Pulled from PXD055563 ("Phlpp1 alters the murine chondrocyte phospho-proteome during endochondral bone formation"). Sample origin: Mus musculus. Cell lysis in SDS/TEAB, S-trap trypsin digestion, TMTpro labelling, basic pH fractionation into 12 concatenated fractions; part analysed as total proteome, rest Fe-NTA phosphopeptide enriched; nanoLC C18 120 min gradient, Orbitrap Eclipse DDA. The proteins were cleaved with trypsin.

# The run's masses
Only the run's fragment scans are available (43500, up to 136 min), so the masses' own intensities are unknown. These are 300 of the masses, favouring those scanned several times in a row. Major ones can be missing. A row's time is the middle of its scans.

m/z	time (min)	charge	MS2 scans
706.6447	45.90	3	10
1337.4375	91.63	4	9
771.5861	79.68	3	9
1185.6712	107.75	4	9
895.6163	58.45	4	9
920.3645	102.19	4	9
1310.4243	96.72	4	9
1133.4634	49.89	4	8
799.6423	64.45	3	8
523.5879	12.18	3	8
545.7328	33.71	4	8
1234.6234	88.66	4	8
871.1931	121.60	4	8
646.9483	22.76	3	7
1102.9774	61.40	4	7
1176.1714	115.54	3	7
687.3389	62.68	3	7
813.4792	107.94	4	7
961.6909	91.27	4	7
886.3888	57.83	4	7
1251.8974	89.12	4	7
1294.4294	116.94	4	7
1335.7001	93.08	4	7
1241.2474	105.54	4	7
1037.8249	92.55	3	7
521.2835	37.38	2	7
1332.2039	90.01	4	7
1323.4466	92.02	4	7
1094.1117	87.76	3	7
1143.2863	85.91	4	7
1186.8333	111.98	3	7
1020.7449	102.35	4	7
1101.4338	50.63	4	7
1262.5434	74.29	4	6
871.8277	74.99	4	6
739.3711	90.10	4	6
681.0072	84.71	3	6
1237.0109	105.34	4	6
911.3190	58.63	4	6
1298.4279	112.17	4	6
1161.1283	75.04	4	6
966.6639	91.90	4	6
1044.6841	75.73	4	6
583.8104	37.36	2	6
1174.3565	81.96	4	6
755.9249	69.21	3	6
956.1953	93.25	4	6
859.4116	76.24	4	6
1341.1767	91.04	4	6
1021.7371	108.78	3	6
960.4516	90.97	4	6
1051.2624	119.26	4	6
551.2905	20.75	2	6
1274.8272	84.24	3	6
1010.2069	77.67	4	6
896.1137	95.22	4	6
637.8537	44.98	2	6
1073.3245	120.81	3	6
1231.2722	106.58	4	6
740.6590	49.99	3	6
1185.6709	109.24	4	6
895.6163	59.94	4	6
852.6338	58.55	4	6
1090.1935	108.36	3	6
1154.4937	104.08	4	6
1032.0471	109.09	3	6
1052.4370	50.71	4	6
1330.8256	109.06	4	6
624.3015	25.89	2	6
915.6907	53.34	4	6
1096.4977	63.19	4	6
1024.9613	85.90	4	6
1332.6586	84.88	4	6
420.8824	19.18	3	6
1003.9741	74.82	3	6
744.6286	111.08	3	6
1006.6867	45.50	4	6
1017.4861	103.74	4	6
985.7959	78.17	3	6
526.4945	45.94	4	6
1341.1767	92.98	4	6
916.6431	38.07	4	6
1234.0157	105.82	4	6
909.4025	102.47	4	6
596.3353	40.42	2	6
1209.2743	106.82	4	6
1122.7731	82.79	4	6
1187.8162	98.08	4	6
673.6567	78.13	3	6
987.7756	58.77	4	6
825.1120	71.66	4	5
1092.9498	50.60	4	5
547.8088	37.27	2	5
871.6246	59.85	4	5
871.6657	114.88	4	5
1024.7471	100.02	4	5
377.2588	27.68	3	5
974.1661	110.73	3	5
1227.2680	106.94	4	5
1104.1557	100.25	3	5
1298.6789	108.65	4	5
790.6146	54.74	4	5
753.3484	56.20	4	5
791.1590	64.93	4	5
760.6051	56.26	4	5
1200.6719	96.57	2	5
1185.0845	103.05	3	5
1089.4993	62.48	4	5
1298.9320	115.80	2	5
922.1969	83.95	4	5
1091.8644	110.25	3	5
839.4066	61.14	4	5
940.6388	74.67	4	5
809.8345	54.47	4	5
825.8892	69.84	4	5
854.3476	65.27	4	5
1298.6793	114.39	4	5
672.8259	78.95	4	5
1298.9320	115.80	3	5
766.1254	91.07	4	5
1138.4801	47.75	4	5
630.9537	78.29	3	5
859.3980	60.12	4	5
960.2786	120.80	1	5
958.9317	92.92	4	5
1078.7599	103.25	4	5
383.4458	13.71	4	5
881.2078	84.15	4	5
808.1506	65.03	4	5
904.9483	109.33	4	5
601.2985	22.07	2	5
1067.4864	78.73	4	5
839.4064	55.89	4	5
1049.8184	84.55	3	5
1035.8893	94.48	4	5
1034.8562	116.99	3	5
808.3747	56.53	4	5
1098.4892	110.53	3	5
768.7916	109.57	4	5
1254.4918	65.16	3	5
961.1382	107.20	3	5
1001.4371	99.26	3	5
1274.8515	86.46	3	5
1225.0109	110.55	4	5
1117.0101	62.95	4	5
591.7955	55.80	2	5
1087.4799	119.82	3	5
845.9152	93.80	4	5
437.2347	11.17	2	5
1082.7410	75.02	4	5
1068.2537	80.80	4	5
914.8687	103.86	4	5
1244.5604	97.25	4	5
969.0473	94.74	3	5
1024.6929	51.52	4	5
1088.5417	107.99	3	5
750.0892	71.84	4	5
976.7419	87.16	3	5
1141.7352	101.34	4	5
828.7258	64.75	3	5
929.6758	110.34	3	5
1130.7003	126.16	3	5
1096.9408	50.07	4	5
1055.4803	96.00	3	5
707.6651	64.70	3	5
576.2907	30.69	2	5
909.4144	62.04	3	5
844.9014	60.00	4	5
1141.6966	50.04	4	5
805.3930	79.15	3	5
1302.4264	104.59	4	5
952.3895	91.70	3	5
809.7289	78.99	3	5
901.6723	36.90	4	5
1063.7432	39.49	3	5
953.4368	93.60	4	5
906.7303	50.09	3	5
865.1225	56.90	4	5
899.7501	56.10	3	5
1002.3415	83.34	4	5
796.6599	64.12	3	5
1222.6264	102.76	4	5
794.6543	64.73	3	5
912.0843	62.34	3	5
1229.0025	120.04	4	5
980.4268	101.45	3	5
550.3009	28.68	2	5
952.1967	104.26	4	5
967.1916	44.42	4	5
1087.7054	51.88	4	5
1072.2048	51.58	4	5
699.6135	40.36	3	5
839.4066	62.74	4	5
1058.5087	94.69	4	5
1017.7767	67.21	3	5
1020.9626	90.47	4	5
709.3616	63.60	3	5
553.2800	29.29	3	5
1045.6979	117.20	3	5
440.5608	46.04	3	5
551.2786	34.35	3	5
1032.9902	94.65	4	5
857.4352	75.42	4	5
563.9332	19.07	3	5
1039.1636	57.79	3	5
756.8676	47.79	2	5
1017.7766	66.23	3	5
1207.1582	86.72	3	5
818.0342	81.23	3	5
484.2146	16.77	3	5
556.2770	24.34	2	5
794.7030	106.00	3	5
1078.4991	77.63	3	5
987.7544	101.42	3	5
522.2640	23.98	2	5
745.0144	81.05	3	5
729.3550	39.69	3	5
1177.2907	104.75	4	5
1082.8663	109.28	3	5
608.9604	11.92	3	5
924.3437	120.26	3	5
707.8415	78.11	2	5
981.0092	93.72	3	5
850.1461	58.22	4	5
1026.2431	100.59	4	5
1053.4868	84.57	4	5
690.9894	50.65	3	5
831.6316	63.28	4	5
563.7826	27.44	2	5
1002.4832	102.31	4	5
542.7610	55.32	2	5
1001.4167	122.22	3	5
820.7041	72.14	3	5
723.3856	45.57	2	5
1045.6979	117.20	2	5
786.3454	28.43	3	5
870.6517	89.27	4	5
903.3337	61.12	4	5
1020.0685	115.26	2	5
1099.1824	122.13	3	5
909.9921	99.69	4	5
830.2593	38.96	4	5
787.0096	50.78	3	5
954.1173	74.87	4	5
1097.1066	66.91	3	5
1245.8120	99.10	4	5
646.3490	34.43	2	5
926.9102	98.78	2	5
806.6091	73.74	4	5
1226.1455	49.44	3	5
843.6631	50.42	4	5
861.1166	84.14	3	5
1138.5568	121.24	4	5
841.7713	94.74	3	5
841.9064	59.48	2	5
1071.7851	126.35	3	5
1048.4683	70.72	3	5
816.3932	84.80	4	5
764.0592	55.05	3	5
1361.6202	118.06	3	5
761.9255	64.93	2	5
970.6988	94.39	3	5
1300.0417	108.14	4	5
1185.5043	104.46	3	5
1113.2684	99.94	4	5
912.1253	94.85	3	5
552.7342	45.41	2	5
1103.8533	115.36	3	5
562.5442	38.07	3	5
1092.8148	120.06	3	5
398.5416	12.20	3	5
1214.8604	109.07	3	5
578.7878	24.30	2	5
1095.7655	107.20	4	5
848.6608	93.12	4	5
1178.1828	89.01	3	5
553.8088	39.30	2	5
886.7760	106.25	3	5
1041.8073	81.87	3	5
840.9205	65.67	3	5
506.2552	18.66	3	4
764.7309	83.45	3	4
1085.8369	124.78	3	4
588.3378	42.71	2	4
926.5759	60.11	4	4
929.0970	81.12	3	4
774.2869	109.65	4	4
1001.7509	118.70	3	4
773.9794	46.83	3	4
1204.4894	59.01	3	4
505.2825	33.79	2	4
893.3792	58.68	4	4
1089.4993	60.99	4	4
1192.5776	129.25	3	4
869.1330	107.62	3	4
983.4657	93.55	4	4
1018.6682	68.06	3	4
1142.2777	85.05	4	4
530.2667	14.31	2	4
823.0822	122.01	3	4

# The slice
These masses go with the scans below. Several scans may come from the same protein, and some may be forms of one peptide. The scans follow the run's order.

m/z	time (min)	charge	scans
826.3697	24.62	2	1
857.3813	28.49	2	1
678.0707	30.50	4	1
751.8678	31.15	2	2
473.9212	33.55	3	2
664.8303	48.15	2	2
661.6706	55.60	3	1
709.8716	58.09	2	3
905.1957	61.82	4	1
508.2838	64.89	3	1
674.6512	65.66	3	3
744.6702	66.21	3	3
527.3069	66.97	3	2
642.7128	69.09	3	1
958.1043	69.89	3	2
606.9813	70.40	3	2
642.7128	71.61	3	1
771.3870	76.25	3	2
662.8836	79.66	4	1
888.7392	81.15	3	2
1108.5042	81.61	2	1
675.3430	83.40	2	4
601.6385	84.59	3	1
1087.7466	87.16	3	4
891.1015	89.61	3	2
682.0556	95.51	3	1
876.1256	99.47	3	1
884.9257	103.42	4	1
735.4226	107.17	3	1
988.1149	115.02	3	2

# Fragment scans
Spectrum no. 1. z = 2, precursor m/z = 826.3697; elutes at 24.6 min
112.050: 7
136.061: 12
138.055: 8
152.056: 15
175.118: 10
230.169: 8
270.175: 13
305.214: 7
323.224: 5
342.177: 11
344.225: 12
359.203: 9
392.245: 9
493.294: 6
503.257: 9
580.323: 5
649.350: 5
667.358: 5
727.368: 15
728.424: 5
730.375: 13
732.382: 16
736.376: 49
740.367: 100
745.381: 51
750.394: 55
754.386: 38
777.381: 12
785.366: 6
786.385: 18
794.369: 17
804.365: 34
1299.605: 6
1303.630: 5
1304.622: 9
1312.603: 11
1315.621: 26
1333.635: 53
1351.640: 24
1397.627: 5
Identified fragments:
* 175.118 = y1 +R
* 359.203 = y3 +PS
* 503.257 = y5 +GS
* 804.365 = y8 +PGM(ox)
* 392.245 = b1 +(tmtpro)-S
* 493.294 = b2 +T
* 580.323 = b3 +S
* 667.358 = b4 +S
* 342.177 = y3-NH3
* 740.367 = y8-CH4SO
* 649.350 = b4-H2O
* 750.394 = b5-H3PO4
* 777.381 = p-H3PO4^2
* 794.369 = p-CH4SO^2
* 305.214 = intact tag
Plausible peptides:
#1 (tmtpro)-STSST(ph)PGM(ox)GSPSR: highly likely, 95%
Source protein: Liprin-beta-1 (Ppfibp1, Q8C8U0)

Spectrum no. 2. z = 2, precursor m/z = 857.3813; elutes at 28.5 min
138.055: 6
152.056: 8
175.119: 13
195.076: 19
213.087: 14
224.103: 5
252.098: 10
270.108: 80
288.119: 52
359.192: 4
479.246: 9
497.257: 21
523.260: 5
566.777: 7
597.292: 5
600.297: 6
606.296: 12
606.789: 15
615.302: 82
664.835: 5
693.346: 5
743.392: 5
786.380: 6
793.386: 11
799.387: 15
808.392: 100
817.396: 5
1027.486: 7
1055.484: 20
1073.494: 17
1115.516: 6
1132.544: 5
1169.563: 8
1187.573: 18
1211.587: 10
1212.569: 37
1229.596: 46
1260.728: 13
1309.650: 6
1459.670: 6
Identified fragments:
* 175.119 = y1 +R
* 288.119 = b3 +(ac)-STG
* 743.392 = y7-H3PO4
* 523.260 = y11-H3PO4^2
* 1132.544 = y12-H3PO4
* 566.777 = y12-H3PO4^2
* 1229.596 = y13-H3PO4
* 615.302 = y13-H3PO4^2
* 664.835 = y14-H3PO4^2
* 693.346 = y15-H3PO4^2
* 213.087 = b2-H2O
* 270.108 = b3-H2O
* 1027.486 = b12-H2O
* 808.392 = p-H3PO4^2
Plausible peptides:
#1 (ac)-STGVPSGSSAATGS(ph)NRR: about even, 50%
#2 (ac)-STGVPSGSSAAT(ph)GSNRR: less likely, 25%
#3 (ac)-STGVPSGS(ph)SAATGSNRR: less likely, 5%
#4 (ac)-STGVPSGSS(ph)AATGSNRR: less likely, 5%
Source protein: Vesicle-associated membrane protein 3 (Vamp3, P63024)

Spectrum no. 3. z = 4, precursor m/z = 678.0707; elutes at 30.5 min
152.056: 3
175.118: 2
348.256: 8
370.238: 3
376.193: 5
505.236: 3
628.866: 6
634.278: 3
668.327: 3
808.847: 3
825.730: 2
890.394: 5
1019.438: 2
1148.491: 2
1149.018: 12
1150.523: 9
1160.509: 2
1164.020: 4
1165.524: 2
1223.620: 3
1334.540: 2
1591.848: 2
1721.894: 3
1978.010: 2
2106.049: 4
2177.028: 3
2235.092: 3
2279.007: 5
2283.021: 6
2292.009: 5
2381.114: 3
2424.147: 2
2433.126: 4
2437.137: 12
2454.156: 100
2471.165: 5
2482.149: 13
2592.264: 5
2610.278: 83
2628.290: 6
Identified fragments:
* 175.118 = y1 +R
* 376.193 = y4 +GGS
* 505.236 = y5 +E
* 634.278 = y6 +E
* 890.394 = y9 +AGQ
* 1019.438 = y10 +E
* 1334.540 = y13 +GEE
* 808.847 = y16-H3PO4^2
* 1721.894 = b10-H3PO4
* 1978.010 = b13-H3PO4
Plausible peptides:
#1 (tmtpro)-EK(tmtpro)EGS(ph)RGEEEAGQEEGGSR: highly likely, 90%
Source protein: E3 ubiquitin-protein ligase HUWE1 (Huwe1, Q7TMY8)

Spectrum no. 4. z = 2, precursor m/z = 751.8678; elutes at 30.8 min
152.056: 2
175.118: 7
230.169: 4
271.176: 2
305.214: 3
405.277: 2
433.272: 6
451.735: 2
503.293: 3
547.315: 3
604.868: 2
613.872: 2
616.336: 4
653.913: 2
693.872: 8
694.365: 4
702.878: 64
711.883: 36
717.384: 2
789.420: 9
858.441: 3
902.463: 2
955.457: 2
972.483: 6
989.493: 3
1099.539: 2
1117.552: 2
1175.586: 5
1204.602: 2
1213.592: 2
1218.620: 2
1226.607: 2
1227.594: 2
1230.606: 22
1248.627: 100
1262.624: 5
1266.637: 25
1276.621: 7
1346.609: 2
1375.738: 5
Identified fragments:
* 175.118 = y1 +R
* 503.293 = y4 +SQI
* 789.420 = y7 +TGQ
* 433.272 = b1 +(tmtpro)-Q
* 547.315 = b2 +N
* 271.176 = y2-NH3
* 858.441 = y8-H3PO4
* 972.483 = y9-H3PO4
* 616.336 = b3-H3PO4
* 717.384 = b4-H3PO4
* 902.463 = b6-H3PO4
* 989.493 = b7-H3PO4
* 1117.552 = b8-H3PO4
* 405.277 = a1
* 702.878 = p-H3PO4^2
* 305.214 = intact tag
Plausible peptides:
#1 (tmtpro)-QNS(ph)TGQSQIR: almost certain, 99%
Source protein: RAS protein activator like 2 (Rasal2, E9PW37)

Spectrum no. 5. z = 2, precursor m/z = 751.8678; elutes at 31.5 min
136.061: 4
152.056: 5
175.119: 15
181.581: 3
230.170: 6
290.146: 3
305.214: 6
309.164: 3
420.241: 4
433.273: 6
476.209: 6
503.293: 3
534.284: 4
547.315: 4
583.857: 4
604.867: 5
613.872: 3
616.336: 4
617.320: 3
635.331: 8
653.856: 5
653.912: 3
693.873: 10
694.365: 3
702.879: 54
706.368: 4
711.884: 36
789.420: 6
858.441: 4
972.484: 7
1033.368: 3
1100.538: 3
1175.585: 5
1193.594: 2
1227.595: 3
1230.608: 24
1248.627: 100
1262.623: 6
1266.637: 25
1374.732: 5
Same precursor as scan 4. Recurring here: scan 4's b1, b2, y1, y4 and y7.
Identified fragments:
* 175.119 = y1 +R
* 503.293 = y4 +SQI
* 789.420 = y7 +TGQ
* 433.273 = b1 +(tmtpro)-Q
* 547.315 = b2 +N
* 858.441 = y8-H3PO4
* 972.484 = y9-H3PO4
* 616.336 = b3-H3PO4
* 702.879 = p-H3PO4^2
* 305.214 = intact tag
Plausible peptides:
#1 (tmtpro)-QNS(ph)TGQSQIR: highly likely, 90%
#2 (tmtpro)-QNST(ph)GQSQIR: less likely, 5%
Source protein: RAS protein activator like 2 (Rasal2, E9PW37)

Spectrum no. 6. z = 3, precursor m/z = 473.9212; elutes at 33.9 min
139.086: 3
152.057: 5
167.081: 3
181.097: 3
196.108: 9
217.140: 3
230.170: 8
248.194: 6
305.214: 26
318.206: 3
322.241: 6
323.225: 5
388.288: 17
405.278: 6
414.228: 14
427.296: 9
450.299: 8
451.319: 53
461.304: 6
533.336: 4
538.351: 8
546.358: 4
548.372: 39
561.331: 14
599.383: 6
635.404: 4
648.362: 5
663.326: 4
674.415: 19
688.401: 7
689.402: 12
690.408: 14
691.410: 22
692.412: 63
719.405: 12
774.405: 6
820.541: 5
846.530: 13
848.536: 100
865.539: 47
Identified fragments:
* 451.319 = y1 +K(tmtpro)
* 548.372 = y2 +P
* 561.331 = b2 +(tmtpro)-QQ
* 648.362 = b3 +S
* 674.415 = y4-H3PO4
* 774.405 = b5-H3PO4
* 405.278 = a1
* 533.336 = a2
* 305.214 = intact tag
Plausible peptides:
#1 (tmtpro)-QQSGS(ph)PK(tmtpro): about even, 50%
#2 (tmtpro)-QQS(ph)GSPK(tmtpro): about even, 45%
Source protein: CDKN2A-interacting protein (Cdkn2aip, Q8BI72)

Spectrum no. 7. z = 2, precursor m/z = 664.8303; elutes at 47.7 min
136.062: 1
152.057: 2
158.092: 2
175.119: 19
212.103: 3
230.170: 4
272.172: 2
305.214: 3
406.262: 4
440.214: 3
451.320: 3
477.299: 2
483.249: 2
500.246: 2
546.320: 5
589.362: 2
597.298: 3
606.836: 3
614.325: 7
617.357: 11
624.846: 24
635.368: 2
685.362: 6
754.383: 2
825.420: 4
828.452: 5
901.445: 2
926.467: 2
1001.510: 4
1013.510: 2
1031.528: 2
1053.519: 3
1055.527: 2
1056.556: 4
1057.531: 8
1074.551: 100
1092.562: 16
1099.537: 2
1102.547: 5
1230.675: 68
Identified fragments:
* 175.119 = y1 +R
* 614.325 = y5
* 685.362 = y6 +A
* 406.262 = b1 +(tmtpro)-T
* 477.299 = b2 +A
* 158.092 = y1-NH3
* 500.246 = y4-NH3
* 597.298 = y5-NH3
* 754.383 = y7-H3PO4
* 825.420 = y8-H3PO4
* 546.320 = b3-H3PO4
* 617.357 = b4-H3PO4
* 828.452 = b6-H3PO4
* 1056.556 = b8-H3PO4
* 440.214 = int. PNLD
* 305.214 = intact tag
Plausible peptides:
#1 (tmtpro)-TAS(ph)APNLDR: almost certain, 99%
Source protein: a variant or close relative of Liprin-beta-1 (Ppfibp1, Q8C8U0)

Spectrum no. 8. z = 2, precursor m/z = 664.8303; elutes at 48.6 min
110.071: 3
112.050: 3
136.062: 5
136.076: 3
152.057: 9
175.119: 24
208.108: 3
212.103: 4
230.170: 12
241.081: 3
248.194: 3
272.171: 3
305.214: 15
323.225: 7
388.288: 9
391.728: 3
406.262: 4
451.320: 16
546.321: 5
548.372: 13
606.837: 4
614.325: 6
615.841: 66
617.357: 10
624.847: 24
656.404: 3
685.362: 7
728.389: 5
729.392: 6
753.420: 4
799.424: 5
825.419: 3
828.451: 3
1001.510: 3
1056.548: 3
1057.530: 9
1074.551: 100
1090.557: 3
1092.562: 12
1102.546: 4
Same precursor as scan 7. The peaks in common include scan 7's b1, y1, y5 and y6.
Identified fragments:
* 175.119 = y1 +R
* 614.325 = y5
* 685.362 = y6 +A
* 406.262 = b1 +(tmtpro)-T
* 825.419 = y8-H3PO4
* 546.321 = b3-H3PO4
* 617.357 = b4-H3PO4
* 828.451 = b6-H3PO4
* 1056.548 = b8-H3PO4
* 615.841 = p-H3PO4^2
* 305.214 = intact tag
Plausible peptides:
#1 (tmtpro)-TAS(ph)APNLDR: almost certain, 98%
Source protein: a variant or close relative of Liprin-beta-1 (Ppfibp1, Q8C8U0)

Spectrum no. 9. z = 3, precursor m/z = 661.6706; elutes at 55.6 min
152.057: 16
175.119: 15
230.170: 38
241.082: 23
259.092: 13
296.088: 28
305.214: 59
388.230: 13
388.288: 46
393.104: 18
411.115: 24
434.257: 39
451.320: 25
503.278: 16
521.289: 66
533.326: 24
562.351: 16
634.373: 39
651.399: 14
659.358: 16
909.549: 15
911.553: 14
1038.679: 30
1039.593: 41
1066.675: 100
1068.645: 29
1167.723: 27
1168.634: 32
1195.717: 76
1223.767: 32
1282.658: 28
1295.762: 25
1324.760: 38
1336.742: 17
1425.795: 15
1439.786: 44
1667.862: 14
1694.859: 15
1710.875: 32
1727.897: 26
Identified fragments:
* 175.119 = y1 +R
* 388.230 = y3 +NV
* 659.358 = y5 +RD
* 305.214 = intact tag
Plausible peptides:
#1 (tmtpro)-RS(ph)LLPEEDRDNVR: highly likely, 90%
Source protein: FHF complex subunit HOOK-interacting protein 1B (Fhip1b, Q3U2I3)

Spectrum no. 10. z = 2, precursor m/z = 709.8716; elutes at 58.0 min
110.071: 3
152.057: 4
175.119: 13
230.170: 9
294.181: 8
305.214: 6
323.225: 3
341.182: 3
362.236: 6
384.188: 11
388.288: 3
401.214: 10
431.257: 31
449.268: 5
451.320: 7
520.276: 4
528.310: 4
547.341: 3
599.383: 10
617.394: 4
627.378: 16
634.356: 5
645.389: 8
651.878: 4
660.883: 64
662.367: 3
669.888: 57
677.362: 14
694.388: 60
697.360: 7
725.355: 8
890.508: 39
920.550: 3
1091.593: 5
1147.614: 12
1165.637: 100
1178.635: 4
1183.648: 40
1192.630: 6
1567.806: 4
Identified fragments:
* 175.119 = y1 +R
* 401.214 = y3 +PE
* 694.388 = y6 +PPV
* 890.508 = y8 +PV
* 362.236 = b1 +(tmtpro)-G
* 725.355 = b4 +S(ph)PV
* 384.188 = y3-NH3
* 677.362 = y6-NH3
* 431.257 = b2-H3PO4
* 528.310 = b3-H3PO4
* 627.378 = b4-H3PO4
* 920.550 = b7-H3PO4
* 697.360 = a4
* 660.883 = p-H3PO4^2
* 294.181 = int. PVP
* 520.276 = int. PPVPE
* 305.214 = intact tag
Plausible peptides:
#1 (tmtpro)-GS(ph)PVPPVPER: almost certain, 99%
Source protein: Protein FAM83H (Fam83h, Q148V8)

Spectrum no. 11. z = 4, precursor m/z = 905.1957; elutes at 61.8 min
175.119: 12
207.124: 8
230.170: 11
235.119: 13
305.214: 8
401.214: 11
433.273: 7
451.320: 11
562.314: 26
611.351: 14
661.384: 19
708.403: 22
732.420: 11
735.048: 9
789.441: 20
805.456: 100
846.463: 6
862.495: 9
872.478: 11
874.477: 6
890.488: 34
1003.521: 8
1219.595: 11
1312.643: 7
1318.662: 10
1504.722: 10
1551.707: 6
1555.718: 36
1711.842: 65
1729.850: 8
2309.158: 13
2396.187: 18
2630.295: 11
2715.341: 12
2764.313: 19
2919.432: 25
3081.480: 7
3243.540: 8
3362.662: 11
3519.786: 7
Identified fragments:
* 175.119 = y1 +R
* 401.214 = y3 +PE
* 611.351 = y5 +PL
* 708.403 = y6 +P
* 805.456 = y7 +P
* 433.273 = b1 +(tmtpro)-Q
* 562.314 = b2 +E
* 661.384 = b3 +V
* 732.420 = b4 +A
* 789.441 = b5 +G
* 890.488 = b6 +T
* 874.477 = y8-H3PO4
* 1003.521 = y9-H3PO4
* 1219.595 = y11-H3PO4
* 1318.662 = y12-H3PO4
* 1504.722 = y14-H3PO4
* 2309.158 = y19-H3PO4
* 2396.187 = y20-H3PO4
* 2630.295 = y22-H3PO4
* 872.478 = b6-H2O
* 2715.341 = b21-H3PO4
* 862.495 = a6
* 207.124 = int. PH-CO
* 235.119 = int. PH
* 305.214 = intact tag
Plausible peptides:
#1 (tmtpro)-QEVAGTPHSGAEK(tmtpro)DADVSEES(ph)PPPLPER: almost certain, 99%
Source protein: Tyrosine-protein phosphatase non-receptor type 12 (Ptpn12, P35831)

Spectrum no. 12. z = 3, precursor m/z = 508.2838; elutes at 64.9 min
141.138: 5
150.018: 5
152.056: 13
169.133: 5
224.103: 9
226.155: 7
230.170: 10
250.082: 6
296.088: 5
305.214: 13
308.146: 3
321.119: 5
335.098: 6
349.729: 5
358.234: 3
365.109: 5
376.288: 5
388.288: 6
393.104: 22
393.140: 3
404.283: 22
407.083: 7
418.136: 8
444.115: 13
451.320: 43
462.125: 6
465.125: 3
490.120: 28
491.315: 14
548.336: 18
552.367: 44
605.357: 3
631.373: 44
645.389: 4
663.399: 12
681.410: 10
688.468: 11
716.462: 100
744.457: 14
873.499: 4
Identified fragments:
* 451.320 = y1 +K(tmtpro)
* 552.367 = y2 +T
* 681.410 = y3 +E
* 404.283 = b1 +(tmtpro)-V
* 491.315 = b2 +S
* 548.336 = b3 +G
* 663.399 = y3-H2O
* 631.373 = b4-H3PO4
* 744.457 = b5-H3PO4
* 873.499 = b6-H3PO4
* 376.288 = a1
* 305.214 = intact tag
Plausible peptides:
#1 (tmtpro)-VSGT(ph)LETK(tmtpro): almost certain, 99%
Source protein: Non-selective voltage-gated ion channel VDAC2 (Vdac2, Q60930)

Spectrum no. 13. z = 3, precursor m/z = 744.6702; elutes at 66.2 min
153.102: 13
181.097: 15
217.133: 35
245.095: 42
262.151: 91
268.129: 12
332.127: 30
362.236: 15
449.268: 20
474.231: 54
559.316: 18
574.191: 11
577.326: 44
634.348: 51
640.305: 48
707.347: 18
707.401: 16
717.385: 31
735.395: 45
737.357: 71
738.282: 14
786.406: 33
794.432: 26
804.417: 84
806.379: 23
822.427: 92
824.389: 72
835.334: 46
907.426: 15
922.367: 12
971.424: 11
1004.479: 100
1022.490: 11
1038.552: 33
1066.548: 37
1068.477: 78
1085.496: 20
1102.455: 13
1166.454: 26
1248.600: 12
Identified fragments:
* 262.151 = y2 +SR
* 474.231 = y4 +PD
* 738.282 = y6 +PS(ph)
* 835.334 = y7 +P
* 922.367 = y8 +S
* 1166.454 = y10 +PM(ox)
* 362.236 = b1 +(tmtpro)-G
* 449.268 = b2 +S
* 577.326 = b3 +Q
* 634.348 = b4 +G
* 735.395 = b5 +T
* 822.427 = b6 +S
* 1066.548 = b8 +PF
* 640.305 = y6-H3PO4
* 737.357 = y7-H3PO4
* 824.389 = y8-H3PO4
* 971.424 = y9-H3PO4
* 1068.477 = y10-H3PO4
* 1102.455 = y10-CH4SO
* 559.316 = b3-H2O
* 717.385 = b5-H2O
* 804.417 = b6-H2O
* 707.401 = a5
* 794.432 = a6
* 1038.552 = a8
* 245.095 = int. PM(ox)
* 332.127 = int. PM(ox)S
* 574.191 = int. PPS(ph)PD
Plausible peptides:
#1 (tmtpro)-GSQGTSPFPM(ox)SPPS(ph)PDSR: almost certain, 99%
Source protein: Liprin-beta-1 (Ppfibp1, Q8C8U0)

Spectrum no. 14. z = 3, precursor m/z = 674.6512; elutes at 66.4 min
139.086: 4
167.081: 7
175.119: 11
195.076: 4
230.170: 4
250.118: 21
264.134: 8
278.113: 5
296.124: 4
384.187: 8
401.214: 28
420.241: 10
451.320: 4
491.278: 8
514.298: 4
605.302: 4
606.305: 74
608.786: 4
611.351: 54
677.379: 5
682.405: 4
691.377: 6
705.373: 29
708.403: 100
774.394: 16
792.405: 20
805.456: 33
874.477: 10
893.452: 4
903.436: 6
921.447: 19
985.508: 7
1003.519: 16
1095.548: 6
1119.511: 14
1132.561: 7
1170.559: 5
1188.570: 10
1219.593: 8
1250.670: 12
Relative to scan 11, the neutral mass is about 1595.82 Da lighter. The peaks in common include scan 11's y1, y3, y5, y6 and y7.
Identified fragments:
* 175.119 = y1 +R
* 401.214 = y3 +PE
* 514.298 = y4 +L
* 611.351 = y5 +P
* 708.403 = y6 +P
* 805.456 = y7 +P
* 420.241 = b1 +(tmtpro)-D
* 491.278 = b2 +A
* 606.305 = b3 +D
* 705.373 = b4 +V
* 792.405 = b5 +S
* 921.447 = b6 +E
* 384.187 = y3-NH3
* 691.377 = y6-NH3
* 874.477 = y8-H3PO4
* 1003.519 = y9-H3PO4
* 1132.561 = y10-H3PO4
* 1219.593 = y11-H3PO4
* 774.394 = b5-H2O
* 903.436 = b6-H2O
* 1119.511 = b8-H3PO4
* 677.379 = a4
* 893.452 = a6
Plausible peptides:
#1 (tmtpro)-DADVSEES(ph)PPPLPER: almost certain, 99%
Source protein: Tyrosine-protein phosphatase non-receptor type 12 (Ptpn12, P35831)

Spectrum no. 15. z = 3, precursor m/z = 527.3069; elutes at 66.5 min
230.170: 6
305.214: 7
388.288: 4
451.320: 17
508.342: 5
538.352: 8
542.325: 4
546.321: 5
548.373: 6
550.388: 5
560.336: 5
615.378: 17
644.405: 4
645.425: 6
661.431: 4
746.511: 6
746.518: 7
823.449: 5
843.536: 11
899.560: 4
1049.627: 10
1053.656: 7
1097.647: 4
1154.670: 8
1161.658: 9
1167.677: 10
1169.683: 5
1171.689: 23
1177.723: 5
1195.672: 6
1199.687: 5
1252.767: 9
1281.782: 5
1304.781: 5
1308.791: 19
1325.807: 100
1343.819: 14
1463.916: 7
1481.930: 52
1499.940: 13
Identified fragments:
* 451.320 = y1 +K(tmtpro)
* 538.352 = y2 +S
* 661.431 = b3 +(tmtpro)-RLS
* 644.405 = b3-NH3
* 843.536 = b5-H3PO4
* 305.214 = intact tag
Plausible peptides:
#1 (tmtpro)-RLSLS(ph)TSK(tmtpro): about even, 60%
#2 (tmtpro)-RLSLST(ph)SK(tmtpro): less likely, 25%
#3 other: less likely, 15%
Source protein: Delta-1-pyrroline-5-carboxylate synthase (Aldh18a1, Q9Z110)

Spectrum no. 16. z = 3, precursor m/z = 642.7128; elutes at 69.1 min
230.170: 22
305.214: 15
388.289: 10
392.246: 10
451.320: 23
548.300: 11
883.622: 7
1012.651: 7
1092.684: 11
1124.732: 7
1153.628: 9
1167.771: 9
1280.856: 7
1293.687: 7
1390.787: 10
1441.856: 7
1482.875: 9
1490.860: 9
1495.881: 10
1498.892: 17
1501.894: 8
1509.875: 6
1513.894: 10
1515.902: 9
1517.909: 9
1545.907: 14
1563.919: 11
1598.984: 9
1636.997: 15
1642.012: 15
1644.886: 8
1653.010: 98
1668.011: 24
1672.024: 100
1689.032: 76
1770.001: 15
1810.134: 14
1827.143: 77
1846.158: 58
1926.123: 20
Identified fragments:
* 451.320 = y1 +K(tmtpro)
* 883.622 = y2 +K(tmtpro)
* 1167.771 = y5 +GNL
* 1280.856 = y6 +L
* 392.246 = b1 +(tmtpro)-S
* 548.300 = b3-H3PO4
* 1926.123 = p
* 305.214 = intact tag
Plausible peptides:
#1 (tmtpro)-SS(ph)SLGNLK(tmtpro)K(tmtpro): about even, 50%
#2 (tmtpro)-SSS(ph)LGNLK(tmtpro)K(tmtpro): about even, 40%
Source protein: Liprin-beta-1 (Ppfibp1, Q8C8U0)

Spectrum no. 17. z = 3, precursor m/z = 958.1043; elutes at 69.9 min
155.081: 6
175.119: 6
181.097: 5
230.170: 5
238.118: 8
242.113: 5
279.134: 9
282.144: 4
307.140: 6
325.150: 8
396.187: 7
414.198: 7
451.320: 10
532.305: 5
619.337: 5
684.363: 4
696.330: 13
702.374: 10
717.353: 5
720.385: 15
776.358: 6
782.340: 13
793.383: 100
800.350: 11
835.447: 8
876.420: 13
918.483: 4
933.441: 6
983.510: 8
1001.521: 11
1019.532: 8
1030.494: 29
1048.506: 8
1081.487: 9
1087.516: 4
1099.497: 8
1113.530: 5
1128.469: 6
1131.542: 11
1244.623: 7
Identified fragments:
* 175.119 = y1 +R
* 696.330 = y6
* 793.383 = y7 +P
* 1128.469 = y10 +PGT(ph)
* 776.358 = y7-NH3
* 876.420 = y8-H3PO4
* 933.441 = y9-H3PO4
* 1030.494 = y10-H3PO4
* 1131.542 = y11-H3PO4
* 1244.623 = y12-H3PO4
* 532.305 = b3-H3PO4
* 619.337 = b4-H3PO4
* 720.385 = b5-H3PO4
* 800.350 = b5-H2O
* 918.483 = b7-H3PO4
* 1019.532 = b8-H3PO4
* 1099.497 = b8-H2O
* 155.081 = int. PG
* 242.113 = int. PGS
* 282.144 = int. PPS
* 414.198 = int. PGSTA
Plausible peptides:
#1 (tmtpro)-S(ph)GTSTPTTPGSTAITPGT(ph)PPSYSSR: about even, 40%
#2 (tmtpro)-SGT(ph)STPTTPGSTAITPGT(ph)PPSYSSR: less likely, 25%
#3 (tmtpro)-SGTS(ph)TPTTPGSTAITPGT(ph)PPSYSSR: less likely, 15%
#4 (tmtpro)-SGTST(ph)PTTPGSTAITPGT(ph)PPSYSSR: less likely, 15%
Source protein: Microtubule-associated protein 2 (Map2, P20357)

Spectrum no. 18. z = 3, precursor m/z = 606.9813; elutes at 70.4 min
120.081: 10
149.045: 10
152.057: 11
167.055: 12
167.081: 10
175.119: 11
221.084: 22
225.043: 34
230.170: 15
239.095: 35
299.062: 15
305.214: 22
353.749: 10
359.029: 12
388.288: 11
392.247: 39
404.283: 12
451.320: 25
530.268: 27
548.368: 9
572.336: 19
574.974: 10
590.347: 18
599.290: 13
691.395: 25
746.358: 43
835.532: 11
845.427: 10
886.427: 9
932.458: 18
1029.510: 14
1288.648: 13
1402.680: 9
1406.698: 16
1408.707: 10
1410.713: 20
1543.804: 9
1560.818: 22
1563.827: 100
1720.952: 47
Identified fragments: nothing assigned
Plausible peptides: not identified

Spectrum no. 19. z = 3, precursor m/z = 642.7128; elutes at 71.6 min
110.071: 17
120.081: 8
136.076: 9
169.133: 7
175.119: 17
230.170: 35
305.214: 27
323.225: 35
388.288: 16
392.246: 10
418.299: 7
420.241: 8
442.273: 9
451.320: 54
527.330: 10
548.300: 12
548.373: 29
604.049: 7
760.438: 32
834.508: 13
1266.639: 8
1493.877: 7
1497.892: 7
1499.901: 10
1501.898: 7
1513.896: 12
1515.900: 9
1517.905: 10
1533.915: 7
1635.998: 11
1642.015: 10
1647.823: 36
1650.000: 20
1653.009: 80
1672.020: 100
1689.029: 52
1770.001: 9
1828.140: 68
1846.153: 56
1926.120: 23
Identified fragments:
* 451.320 = y1 +K(tmtpro)
* 392.246 = b1 +(tmtpro)-S
* 548.300 = b3-H3PO4
* 1926.120 = p
* 305.214 = intact tag
Plausible peptides:
#1 (tmtpro)-SS(ph)SLGNLK(tmtpro)K(tmtpro): about even, 55%
#2 (tmtpro)-SSS(ph)LGNLK(tmtpro)K(tmtpro): less likely, 35%
Source protein: Liprin-beta-1 (Ppfibp1, Q8C8U0)

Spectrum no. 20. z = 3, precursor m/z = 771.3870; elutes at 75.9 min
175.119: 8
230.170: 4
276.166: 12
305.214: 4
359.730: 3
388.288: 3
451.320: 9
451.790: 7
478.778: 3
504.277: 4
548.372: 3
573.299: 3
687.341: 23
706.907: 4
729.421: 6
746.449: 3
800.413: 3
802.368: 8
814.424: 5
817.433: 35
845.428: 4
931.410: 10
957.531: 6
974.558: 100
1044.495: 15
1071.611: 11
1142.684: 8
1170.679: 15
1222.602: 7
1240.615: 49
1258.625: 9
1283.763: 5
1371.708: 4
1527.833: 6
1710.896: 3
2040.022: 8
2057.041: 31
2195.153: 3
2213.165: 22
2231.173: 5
Identified fragments:
* 175.119 = y1 +R
* 276.166 = y2 +T
* 504.277 = y4 +VE
* 746.449 = b4
* 974.558 = b6 +LD
* 1071.611 = b7 +P
* 1170.679 = b8 +V
* 1283.763 = b9 +L
* 706.907 = b10^2 +E
* 1527.833 = b11 +D
* 573.299 = y5-H3PO4
* 687.341 = y6-H3PO4
* 802.368 = y7-H3PO4
* 931.410 = y8-H3PO4
* 1044.495 = y9-H3PO4
* 1240.615 = y11-H3PO4
* 729.421 = b4-NH3
* 957.531 = b6-NH3
* 478.778 = b6-H2O^2
* 1710.896 = b13-H3PO4
* 1142.684 = a8
* 305.214 = intact tag
Plausible peptides:
#1 (tmtpro)-VRGELDPVLEDNS(ph)VETR: almost certain, 99%
Source protein: Latent-transforming growth factor beta-binding protein 2 (Ltbp2, O08999)

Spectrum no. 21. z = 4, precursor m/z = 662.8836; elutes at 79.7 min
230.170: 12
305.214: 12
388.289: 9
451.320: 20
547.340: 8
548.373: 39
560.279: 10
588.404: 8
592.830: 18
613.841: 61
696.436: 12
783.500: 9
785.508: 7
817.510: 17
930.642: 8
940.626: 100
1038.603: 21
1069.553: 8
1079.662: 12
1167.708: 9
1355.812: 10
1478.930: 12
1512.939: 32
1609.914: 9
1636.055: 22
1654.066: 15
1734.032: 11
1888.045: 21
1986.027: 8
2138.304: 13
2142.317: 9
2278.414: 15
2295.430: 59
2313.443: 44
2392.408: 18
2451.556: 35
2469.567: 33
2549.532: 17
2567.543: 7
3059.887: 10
Identified fragments:
* 451.320 = y1 +K(tmtpro)
* 548.373 = y2 +P
* 817.510 = y5 +PAT
* 588.404 = b3 +(tmtpro)-VAI
* 1038.603 = b6 +IRT(ph)
* 1512.939 = y9-H3PO4
* 940.626 = b6-H3PO4
* 1734.032 = b10-H3PO4
* 305.214 = intact tag
Plausible peptides:
#1 (tmtpro)-VAIIRT(ph)PPK(tmtpro)S(ph)PATPK(tmtpro): highly likely, 90%
Source protein: Microtubule-associated protein 2 (Map2, P20357)

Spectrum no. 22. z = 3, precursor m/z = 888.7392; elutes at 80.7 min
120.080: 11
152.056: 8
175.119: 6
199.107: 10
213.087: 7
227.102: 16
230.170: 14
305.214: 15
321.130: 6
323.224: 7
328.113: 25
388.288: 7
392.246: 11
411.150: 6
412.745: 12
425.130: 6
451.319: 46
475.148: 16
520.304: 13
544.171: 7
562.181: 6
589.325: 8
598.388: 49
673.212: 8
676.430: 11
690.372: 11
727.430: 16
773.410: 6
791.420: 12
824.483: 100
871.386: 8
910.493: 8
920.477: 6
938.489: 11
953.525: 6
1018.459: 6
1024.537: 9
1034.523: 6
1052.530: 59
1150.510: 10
Identified fragments:
* 451.319 = y1 +K(tmtpro)
* 598.388 = y2 +F
* 727.430 = y3 +E
* 824.483 = y4 +P
* 412.745 = y4^2
* 953.525 = y5 +E
* 392.246 = b1 +(tmtpro)-S
* 520.304 = b2 +Q
* 1150.510 = b7
* 589.325 = b3-H3PO4
* 690.372 = b4-H3PO4
* 791.420 = b5-H3PO4
* 871.386 = b5-H2O
* 938.489 = b6-H3PO4
* 1018.459 = b6-H2O
* 1052.530 = b7-H3PO4
* 199.107 = int. EP-CO
* 213.087 = int. PD
* 227.102 = int. EP
* 328.113 = int. PDD
* 475.148 = int. PDDM(ox)
* 562.181 = int. PDDM(ox)S
* 120.080 = immonium F
* 305.214 = intact tag
Plausible peptides:
#1 (tmtpro)-SQS(ph)TTFNPDDM(ox)SEPEFK(tmtpro): more likely than not, 80%
#2 (tmtpro)-SQST(ph)TFNPDDM(ox)SEPEFK(tmtpro): less likely, 15%
Source protein: Liprin-beta-1 (Ppfibp1, Q8C8U0)

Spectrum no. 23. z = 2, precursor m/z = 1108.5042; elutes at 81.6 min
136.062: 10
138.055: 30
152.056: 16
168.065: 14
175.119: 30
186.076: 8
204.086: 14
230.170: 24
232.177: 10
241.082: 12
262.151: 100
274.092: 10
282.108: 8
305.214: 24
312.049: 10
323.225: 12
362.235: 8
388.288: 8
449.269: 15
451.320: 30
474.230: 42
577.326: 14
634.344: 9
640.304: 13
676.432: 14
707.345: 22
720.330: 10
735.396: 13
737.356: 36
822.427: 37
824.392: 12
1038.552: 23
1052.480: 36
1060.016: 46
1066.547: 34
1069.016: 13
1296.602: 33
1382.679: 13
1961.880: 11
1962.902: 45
Compared with scan 13, this peptide measures about 15.99 Da lighter. Shared peaks include that scan's b2, b3, b4, b5, b6, b8, y2 and y4.
Identified fragments:
* 175.119 = y1 +R
* 262.151 = y2 +S
* 474.230 = y4 +PD
* 362.235 = b1 +(tmtpro)-G
* 449.269 = b2 +S
* 577.326 = b3 +Q
* 634.344 = b4 +G
* 735.396 = b5 +T
* 822.427 = b6 +S
* 1066.547 = b8 +PF
* 640.304 = y6-H3PO4
* 737.356 = y7-H3PO4
* 824.392 = y8-H3PO4
* 1052.480 = y10-H3PO4
* 1296.602 = y12-H3PO4
* 1038.552 = a8
* 305.214 = intact tag
Plausible peptides:
#1 (tmtpro)-GSQGTSPFPMSPPS(ph)PDSR: almost certain, 98%
Source protein: Liprin-beta-1 (Ppfibp1, Q8C8U0)

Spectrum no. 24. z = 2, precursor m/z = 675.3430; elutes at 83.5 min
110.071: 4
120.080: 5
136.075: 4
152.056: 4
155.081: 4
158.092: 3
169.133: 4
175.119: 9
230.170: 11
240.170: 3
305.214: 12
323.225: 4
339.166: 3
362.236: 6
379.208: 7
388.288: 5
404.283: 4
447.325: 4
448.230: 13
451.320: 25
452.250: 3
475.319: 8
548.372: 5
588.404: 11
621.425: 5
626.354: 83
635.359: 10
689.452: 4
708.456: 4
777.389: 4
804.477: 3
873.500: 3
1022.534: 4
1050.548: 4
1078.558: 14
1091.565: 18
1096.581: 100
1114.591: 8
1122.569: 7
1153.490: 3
Identified fragments:
* 175.119 = y1 +R
* 379.208 = y3 +FG
* 362.236 = b1 +(tmtpro)-G
* 475.319 = b2 +I
* 588.404 = b3 +I
* 689.452 = b4 +T
* 804.477 = b5 +D
* 158.092 = y1-NH3
* 448.230 = y4-H3PO4
* 777.389 = y7-H3PO4
* 873.500 = b6-H3PO4
* 447.325 = a2
* 626.354 = p-H3PO4^2
* 120.080 = immonium F
* 305.214 = intact tag
Plausible peptides:
#1 (tmtpro)-GIITDS(ph)FGR: about even, 50%
#2 (tmtpro)-GILTDS(ph)FGR: about even, 50%
Source protein: Cerebral cavernous malformations protein 2 homolog (Ccm2, Q8K2Y9)

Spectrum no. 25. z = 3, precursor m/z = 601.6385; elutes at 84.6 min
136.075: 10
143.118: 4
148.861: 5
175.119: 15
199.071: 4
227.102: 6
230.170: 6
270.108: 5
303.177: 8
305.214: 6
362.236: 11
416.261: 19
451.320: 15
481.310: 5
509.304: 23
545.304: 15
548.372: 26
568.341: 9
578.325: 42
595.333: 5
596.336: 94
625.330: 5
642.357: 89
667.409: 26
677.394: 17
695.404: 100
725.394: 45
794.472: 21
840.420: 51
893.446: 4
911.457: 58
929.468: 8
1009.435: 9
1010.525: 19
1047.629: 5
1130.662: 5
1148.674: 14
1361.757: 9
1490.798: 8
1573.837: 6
Identified fragments:
* 175.119 = y1 +R
* 303.177 = y2 +Q
* 416.261 = y3 +L
* 545.304 = y4 +E
* 642.357 = y5 +P
* 1009.435 = y8 +ADT(ph)
* 362.236 = b1 +(tmtpro)-G
* 509.304 = b2 +F
* 596.336 = b3 +S
* 695.404 = b4 +V
* 794.472 = b5 +V
* 625.330 = y5-NH3
* 725.394 = y6-H3PO4
* 840.420 = y7-H3PO4
* 911.457 = y8-H3PO4
* 1010.525 = y9-H3PO4
* 578.325 = b3-H2O
* 677.394 = b4-H2O
* 481.310 = a2
* 568.341 = a3
* 667.409 = a4
* 227.102 = int. PE
* 305.214 = intact tag
Plausible peptides:
#1 (tmtpro)-GFSVVADT(ph)PELQR: almost certain, 99%
Source protein: LIM and SH3 domain protein 1 (Lasp1, Q61792)

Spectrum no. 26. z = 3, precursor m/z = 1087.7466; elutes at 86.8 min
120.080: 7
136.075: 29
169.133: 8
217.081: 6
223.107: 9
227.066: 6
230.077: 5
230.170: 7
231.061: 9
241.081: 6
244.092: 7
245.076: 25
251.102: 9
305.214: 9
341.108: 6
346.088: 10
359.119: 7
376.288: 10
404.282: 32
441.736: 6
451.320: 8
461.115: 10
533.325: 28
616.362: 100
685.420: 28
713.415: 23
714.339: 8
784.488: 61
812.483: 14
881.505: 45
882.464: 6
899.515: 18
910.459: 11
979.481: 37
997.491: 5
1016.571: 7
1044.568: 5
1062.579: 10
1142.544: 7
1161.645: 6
Identified fragments:
* 404.282 = b1 +(tmtpro)-V
* 533.325 = b2 +E
* 714.339 = b3 +T(ph)
* 910.459 = b5 +PV
* 997.491 = b6 +S
* 245.076 = y2-H2O
* 616.362 = b3-H3PO4
* 713.415 = b4-H3PO4
* 812.483 = b5-H3PO4
* 899.515 = b6-H3PO4
* 979.481 = b6-H2O
* 1062.579 = b7-H3PO4
* 1142.544 = b7-H2O
* 1161.645 = b8-H3PO4
* 376.288 = a1
* 882.464 = a5
* 223.107 = int. SY-CO
* 230.077 = int. ND
* 231.061 = int. DD
* 244.092 = int. NE
* 251.102 = int. SY
* 341.108 = int. END-H2O
* 346.088 = int. DDD
* 359.119 = int. END
* 461.115 = int. DDDD
* 120.080 = immonium F
* 136.075 = immonium Y
* 305.214 = intact tag
Plausible peptides:
#1 (tmtpro)-VET(ph)PVSYVGEDDDDDDDFNENDEED: highly likely, 90%
Source protein: Transcription factor Dp-1 (Tfdp1, Q08639)

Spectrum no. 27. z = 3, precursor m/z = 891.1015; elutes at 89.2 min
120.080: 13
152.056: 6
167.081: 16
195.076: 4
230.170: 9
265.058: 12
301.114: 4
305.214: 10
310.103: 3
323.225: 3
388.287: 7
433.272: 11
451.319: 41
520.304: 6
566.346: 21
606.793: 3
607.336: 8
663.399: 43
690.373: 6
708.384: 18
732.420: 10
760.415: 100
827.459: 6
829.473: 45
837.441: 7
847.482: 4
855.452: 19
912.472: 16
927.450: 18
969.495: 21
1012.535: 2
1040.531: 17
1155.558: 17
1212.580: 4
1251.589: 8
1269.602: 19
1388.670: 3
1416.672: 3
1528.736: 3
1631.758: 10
Identified fragments:
* 451.319 = y1 +K(tmtpro)
* 566.346 = y2 +D
* 663.399 = y3 +P
* 927.450 = y5 +PS(ph)
* 433.272 = b1 +(tmtpro)-Q
* 520.304 = b2 +S
* 607.336 = b3 +S
* 708.384 = b4 +T
* 855.452 = b5 +F
* 912.472 = b6 +G
* 969.495 = b7 +G
* 1040.531 = b8 +A
* 1155.558 = b9 +D
* 1212.580 = b10 +G
* 1269.602 = b11 +G
* 1416.672 = b12 +F
* 1631.758 = b15 +SAG
* 732.420 = y4-H3PO4
* 829.473 = y5-H3PO4
* 690.373 = b4-H2O
* 837.441 = b5-H2O
* 1251.589 = b11-H2O
* 827.459 = a5
* 1012.535 = a8
* 1388.670 = a12
* 265.058 = int. PS(ph)
* 301.114 = int. GGAD
* 120.080 = immonium F
* 305.214 = intact tag
Plausible peptides:
#1 (tmtpro)-QSSTFGGADGGFSAGIPS(ph)PDK(tmtpro): almost certain, 98%
Source protein: UV radiation resistance-associated protein (Uvrag, Q8K245)

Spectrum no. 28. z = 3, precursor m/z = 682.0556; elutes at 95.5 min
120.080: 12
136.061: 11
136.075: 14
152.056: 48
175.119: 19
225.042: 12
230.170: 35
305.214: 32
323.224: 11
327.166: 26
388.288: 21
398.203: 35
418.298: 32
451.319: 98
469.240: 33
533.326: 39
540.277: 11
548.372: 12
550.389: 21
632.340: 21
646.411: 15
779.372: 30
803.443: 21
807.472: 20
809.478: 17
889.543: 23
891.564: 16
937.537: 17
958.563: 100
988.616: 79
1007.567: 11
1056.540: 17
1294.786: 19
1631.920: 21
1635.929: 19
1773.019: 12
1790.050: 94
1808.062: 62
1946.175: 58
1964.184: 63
Identified fragments:
* 451.319 = y1 +K(tmtpro)
* 550.389 = y2 +V
* 891.564 = y5 +PLM
* 988.616 = y6 +P
* 418.298 = b1 +(tmtpro)-L
* 533.326 = b2 +D
* 646.411 = b3 +I
* 889.543 = b5 +SR
* 1056.540 = b6 +S(ph)
* 958.563 = b6-H3PO4
* 305.214 = intact tag
Plausible peptides:
#1 (tmtpro)-LDISRS(ph)PPLMVK(tmtpro): highly likely, 95%
Source protein: Rho GTPase-activating protein 24 (Arhgap24, Q8C4V1)

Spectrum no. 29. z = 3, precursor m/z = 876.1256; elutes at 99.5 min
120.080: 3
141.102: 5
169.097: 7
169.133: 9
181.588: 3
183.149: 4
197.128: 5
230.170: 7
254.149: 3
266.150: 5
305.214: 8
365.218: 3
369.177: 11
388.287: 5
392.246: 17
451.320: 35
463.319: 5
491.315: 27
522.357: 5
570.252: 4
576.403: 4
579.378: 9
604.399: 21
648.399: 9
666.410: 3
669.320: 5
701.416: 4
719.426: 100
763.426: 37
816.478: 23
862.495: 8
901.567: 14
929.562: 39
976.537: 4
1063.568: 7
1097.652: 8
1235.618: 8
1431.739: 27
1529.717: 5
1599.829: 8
Identified fragments:
* 451.320 = y1 +K(tmtpro)
* 522.357 = y2 +A
* 579.378 = y3 +G
* 1529.717 = y12
* 392.246 = b1 +(tmtpro)-S
* 491.315 = b2 +V
* 604.399 = b3 +I
* 719.426 = b4 +D
* 816.478 = b5 +P
* 929.562 = b6 +I
* 1097.652 = b8 +PA
* 648.399 = y4-H3PO4
* 763.426 = y5-H3PO4
* 862.495 = y6-H3PO4
* 976.537 = y7-H3PO4
* 1063.568 = y8-H3PO4
* 1235.618 = y10-H3PO4
* 1431.739 = y12-H3PO4
* 1599.829 = y14-H3PO4
* 701.416 = b4-H2O
* 463.319 = a2
* 576.403 = a3
* 901.567 = a6
* 141.102 = int. PA-CO
* 169.097 = int. PA
* 169.133 = int. PV-CO
* 197.128 = int. PV
* 254.149 = int. PVG
* 266.150 = int. PAP
* 365.218 = int. PAPV
* 369.177 = int. PVGD
* 570.252 = int. PVGDSN
* 305.214 = intact tag
Plausible peptides:
#1 (tmtpro)-SVIDPIPAPVGDSNVDS(ph)GAK(tmtpro): almost certain, 99%
Source protein: Serine/threonine-protein kinase PAK 2 (Pak2, Q8CIN4)

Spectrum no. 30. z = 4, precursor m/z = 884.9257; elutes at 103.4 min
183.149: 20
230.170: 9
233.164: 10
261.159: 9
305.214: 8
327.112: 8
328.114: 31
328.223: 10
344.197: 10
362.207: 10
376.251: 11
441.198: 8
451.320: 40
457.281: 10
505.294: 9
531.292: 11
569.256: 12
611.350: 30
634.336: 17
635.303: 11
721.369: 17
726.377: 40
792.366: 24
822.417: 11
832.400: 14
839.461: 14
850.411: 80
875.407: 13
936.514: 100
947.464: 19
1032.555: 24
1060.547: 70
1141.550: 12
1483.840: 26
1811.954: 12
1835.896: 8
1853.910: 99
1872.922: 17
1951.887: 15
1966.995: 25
Identified fragments:
* 451.320 = y1 +K(tmtpro)
* 611.350 = y2 +C(cam)
* 726.377 = y3 +D
* 839.461 = y4 +L
* 936.514 = y5 +P
* 1811.954 = y13
* 376.251 = b1 +(tmtpro)-A
* 505.294 = b2 +E
* 634.336 = b3 +E
* 721.369 = b4 +S
* 850.411 = b5 +E
* 947.464 = b6 +P
* 1060.547 = b7 +L
* 1141.550 = y18-H3PO4^2
* 832.400 = b5-H2O
* 822.417 = a5
* 1032.555 = a7
* 328.114 = int. PDD
* 441.198 = int. LPDD
* 569.256 = int. PDDLQ
* 635.303 = int. PPLPDD
* 305.214 = intact tag
Plausible peptides:
#1 (tmtpro)-AEESEPLPSC(cam)PGS(ph)PPLPDDLQPLDC(cam)K(tmtpro): more likely than not, 75%
#2 (tmtpro)-AEESEPLPS(ph)C(cam)PGSPPLPDDLQPLDC(cam)K(tmtpro): less likely, 20%
Source protein: STAGA complex 65 subunit gamma (Supt7l, Q9CZV5)

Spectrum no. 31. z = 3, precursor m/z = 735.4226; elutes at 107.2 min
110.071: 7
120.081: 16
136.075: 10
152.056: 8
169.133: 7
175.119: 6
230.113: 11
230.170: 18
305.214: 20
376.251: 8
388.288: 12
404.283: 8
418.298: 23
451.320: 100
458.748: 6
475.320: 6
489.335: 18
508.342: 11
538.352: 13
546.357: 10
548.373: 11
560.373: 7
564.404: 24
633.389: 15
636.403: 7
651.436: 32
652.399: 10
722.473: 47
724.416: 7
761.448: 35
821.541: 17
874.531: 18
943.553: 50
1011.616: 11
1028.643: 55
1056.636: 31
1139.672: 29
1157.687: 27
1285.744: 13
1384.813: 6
Identified fragments:
* 451.320 = y1 +K(tmtpro)
* 564.404 = y2 +I
* 651.436 = y3 +S
* 722.473 = y4 +A
* 821.541 = y5 +V
* 418.298 = b1 +(tmtpro)-L
* 489.335 = b2 +A
* 546.357 = b3 +G
* 633.389 = b4 +S
* 761.448 = b5 +Q
* 874.531 = b6 +L
* 943.553 = b7-H3PO4
* 1056.636 = b8-H3PO4
* 1157.687 = b9-H3PO4
* 1285.744 = b10-H3PO4
* 1384.813 = b11-H3PO4
* 230.113 = int. TQ
* 305.214 = intact tag
Plausible peptides:
#1 (tmtpro)-LAGSQLS(ph)ITQVASIK(tmtpro): highly likely, 90%
#2 (tmtpro)-LAGSQLSIT(ph)QVASIK(tmtpro): less likely, 10%
Source protein: RAS protein activator like 2 (Rasal2, E9PW37)

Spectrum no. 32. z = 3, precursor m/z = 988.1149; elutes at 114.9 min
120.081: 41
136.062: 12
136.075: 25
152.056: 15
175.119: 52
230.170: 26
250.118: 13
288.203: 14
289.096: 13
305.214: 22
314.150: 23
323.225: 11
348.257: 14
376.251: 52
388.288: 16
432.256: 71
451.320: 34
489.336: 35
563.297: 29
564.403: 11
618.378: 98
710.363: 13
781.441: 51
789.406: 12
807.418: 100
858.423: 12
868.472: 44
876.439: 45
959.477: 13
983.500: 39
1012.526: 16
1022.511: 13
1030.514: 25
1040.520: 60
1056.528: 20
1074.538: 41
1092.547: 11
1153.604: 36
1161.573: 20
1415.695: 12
Identified fragments:
* 175.119 = y1 +R
* 288.203 = y2 +L
* 432.256 = y4 +GS
* 563.297 = y5 +M
* 710.363 = y6 +F
* 807.418 = y7 +P
* 376.251 = b1 +(tmtpro)-A
* 489.336 = b2 +L
* 618.378 = b3 +E
* 781.441 = b4 +Y
* 868.472 = b5 +S
* 789.406 = y7-H2O
* 876.439 = y8-H3PO4
* 1074.538 = y10-H3PO4
* 1161.573 = y11-H3PO4
* 1022.511 = b7-NH3
* 348.257 = a1
* 289.096 = int. C(cam)Q
* 120.081 = immonium F
* 136.075 = immonium Y
* 305.214 = intact tag
Plausible peptides:
#1 (tmtpro)-ALEYSNGIFDC(cam)QSPTS(ph)PFMGSLR via the M+1 peak: about even, 45%
#2 (tmtpro)-ALEYS(ph)N(deam)GIFDC(cam)QSPTSPFMGSLR: about even, 45%
#3 other: less likely, 10%
Source protein: Liprin-beta-1 (Ppfibp1, Q8C8U0)

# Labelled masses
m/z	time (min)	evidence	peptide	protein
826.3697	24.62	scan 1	(tmtpro)-STSST(ph)PGM(ox)GSPSR	Ppfibp1
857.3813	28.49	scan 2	(ac)-STGVPSGSSAATGS(ph)NRR (site uncertain)	Vamp3
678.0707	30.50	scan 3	(tmtpro)-EK(tmtpro)EGS(ph)RGEEEAGQEEGGSR	Huwe1
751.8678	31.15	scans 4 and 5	(tmtpro)-QNS(ph)TGQSQIR	Rasal2
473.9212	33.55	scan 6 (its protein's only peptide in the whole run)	(tmtpro)-QQSGS(ph)PK(tmtpro) (site uncertain)	Cdkn2aip (rests on one peptide)
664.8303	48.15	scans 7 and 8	(tmtpro)-TAS(ph)APNLDR	a variant or close relative of Ppfibp1
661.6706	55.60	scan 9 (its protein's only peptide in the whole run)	(tmtpro)-RS(ph)LLPEEDRDNVR	Fhip1b (rests on one peptide)
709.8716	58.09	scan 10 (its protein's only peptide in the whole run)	(tmtpro)-GS(ph)PVPPVPER	Fam83h (rests on one peptide)
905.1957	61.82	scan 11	(tmtpro)-QEVAGTPHSGAEK(tmtpro)DADVSEES(ph)PPPLPER	Ptpn12
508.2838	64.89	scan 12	(tmtpro)-VSGT(ph)LETK(tmtpro)	Vdac2
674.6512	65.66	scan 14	(tmtpro)-DADVSEES(ph)PPPLPER	Ptpn12
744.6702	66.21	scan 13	(tmtpro)-GSQGTSPFPM(ox)SPPS(ph)PDSR	Ppfibp1
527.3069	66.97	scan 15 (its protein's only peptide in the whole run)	(tmtpro)-RLSLS(ph)TSK(tmtpro) (site uncertain)	Aldh18a1 (rests on one peptide)
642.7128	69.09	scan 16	(tmtpro)-SS(ph)SLGNLK(tmtpro)K(tmtpro) (site uncertain)	Ppfibp1
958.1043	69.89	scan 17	(tmtpro)-S(ph)GTSTPTTPGSTAITPGT(ph)PPSYSSR (site uncertain)	Map2
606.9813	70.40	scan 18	unknown	-
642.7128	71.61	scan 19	(tmtpro)-SS(ph)SLGNLK(tmtpro)K(tmtpro) (site uncertain)	Ppfibp1
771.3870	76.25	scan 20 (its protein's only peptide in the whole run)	(tmtpro)-VRGELDPVLEDNS(ph)VETR	Ltbp2 (rests on one peptide)
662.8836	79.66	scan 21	(tmtpro)-VAIIRT(ph)PPK(tmtpro)S(ph)PATPK(tmtpro)	Map2
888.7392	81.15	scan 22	(tmtpro)-SQS(ph)TTFNPDDM(ox)SEPEFK(tmtpro) (site uncertain)	Ppfibp1
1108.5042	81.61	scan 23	(tmtpro)-GSQGTSPFPMSPPS(ph)PDSR	Ppfibp1
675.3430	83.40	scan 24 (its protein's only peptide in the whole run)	(tmtpro)-GIITDS(ph)FGR (I or L uncertain)	Ccm2 (rests on one peptide)
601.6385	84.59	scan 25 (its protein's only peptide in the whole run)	(tmtpro)-GFSVVADT(ph)PELQR	Lasp1 (rests on one peptide)
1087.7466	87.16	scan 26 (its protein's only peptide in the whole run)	(tmtpro)-VET(ph)PVSYVGEDDDDDDDFNENDEED	Tfdp1 (rests on one peptide)
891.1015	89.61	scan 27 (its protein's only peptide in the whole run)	(tmtpro)-QSSTFGGADGGFSAGIPS(ph)PDK(tmtpro)	Uvrag (rests on one peptide)
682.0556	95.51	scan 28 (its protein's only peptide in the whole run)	(tmtpro)-LDISRS(ph)PPLMVK(tmtpro)	Arhgap24 (rests on one peptide)
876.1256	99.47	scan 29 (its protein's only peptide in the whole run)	(tmtpro)-SVIDPIPAPVGDSNVDS(ph)GAK(tmtpro)	Pak2 (rests on one peptide)
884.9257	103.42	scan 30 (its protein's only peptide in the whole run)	(tmtpro)-AEESEPLPSC(cam)PGS(ph)PPLPDDLQPLDC(cam)K(tmtpro) (site uncertain)	Supt7l (rests on one peptide)
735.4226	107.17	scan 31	(tmtpro)-LAGSQLS(ph)ITQVASIK(tmtpro) (site uncertain)	Rasal2
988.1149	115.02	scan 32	(tmtpro)-ALEYSNGIFDC(cam)QSPTS(ph)PFMGSLR via the M+1 peak (modification uncertain)	Ppfibp1

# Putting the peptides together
- Scans 1, 7, 8, 13, 16, 19, 22, 23 and 32: 6 peptides of Liprin-beta-1 (Ppfibp1, Q8C8U0) or of its close relatives.
- Scans 4, 5 and 31: 2 peptides of RAS protein activator like 2 (Rasal2, E9PW37). These scans cover residues 880-894 and 1009-1018 of its 1286 residues.
- Scans 11 and 14: 2 peptides of Tyrosine-protein phosphatase non-receptor type 12 (Ptpn12, P35831). These scans cover residues 653-680 of its 775 residues.
- Scans 17 and 21: 2 peptides of Microtubule-associated protein 2 (Map2, P20357). These scans cover residues 1592-1616 and 1645-1659 of its 1828 residues.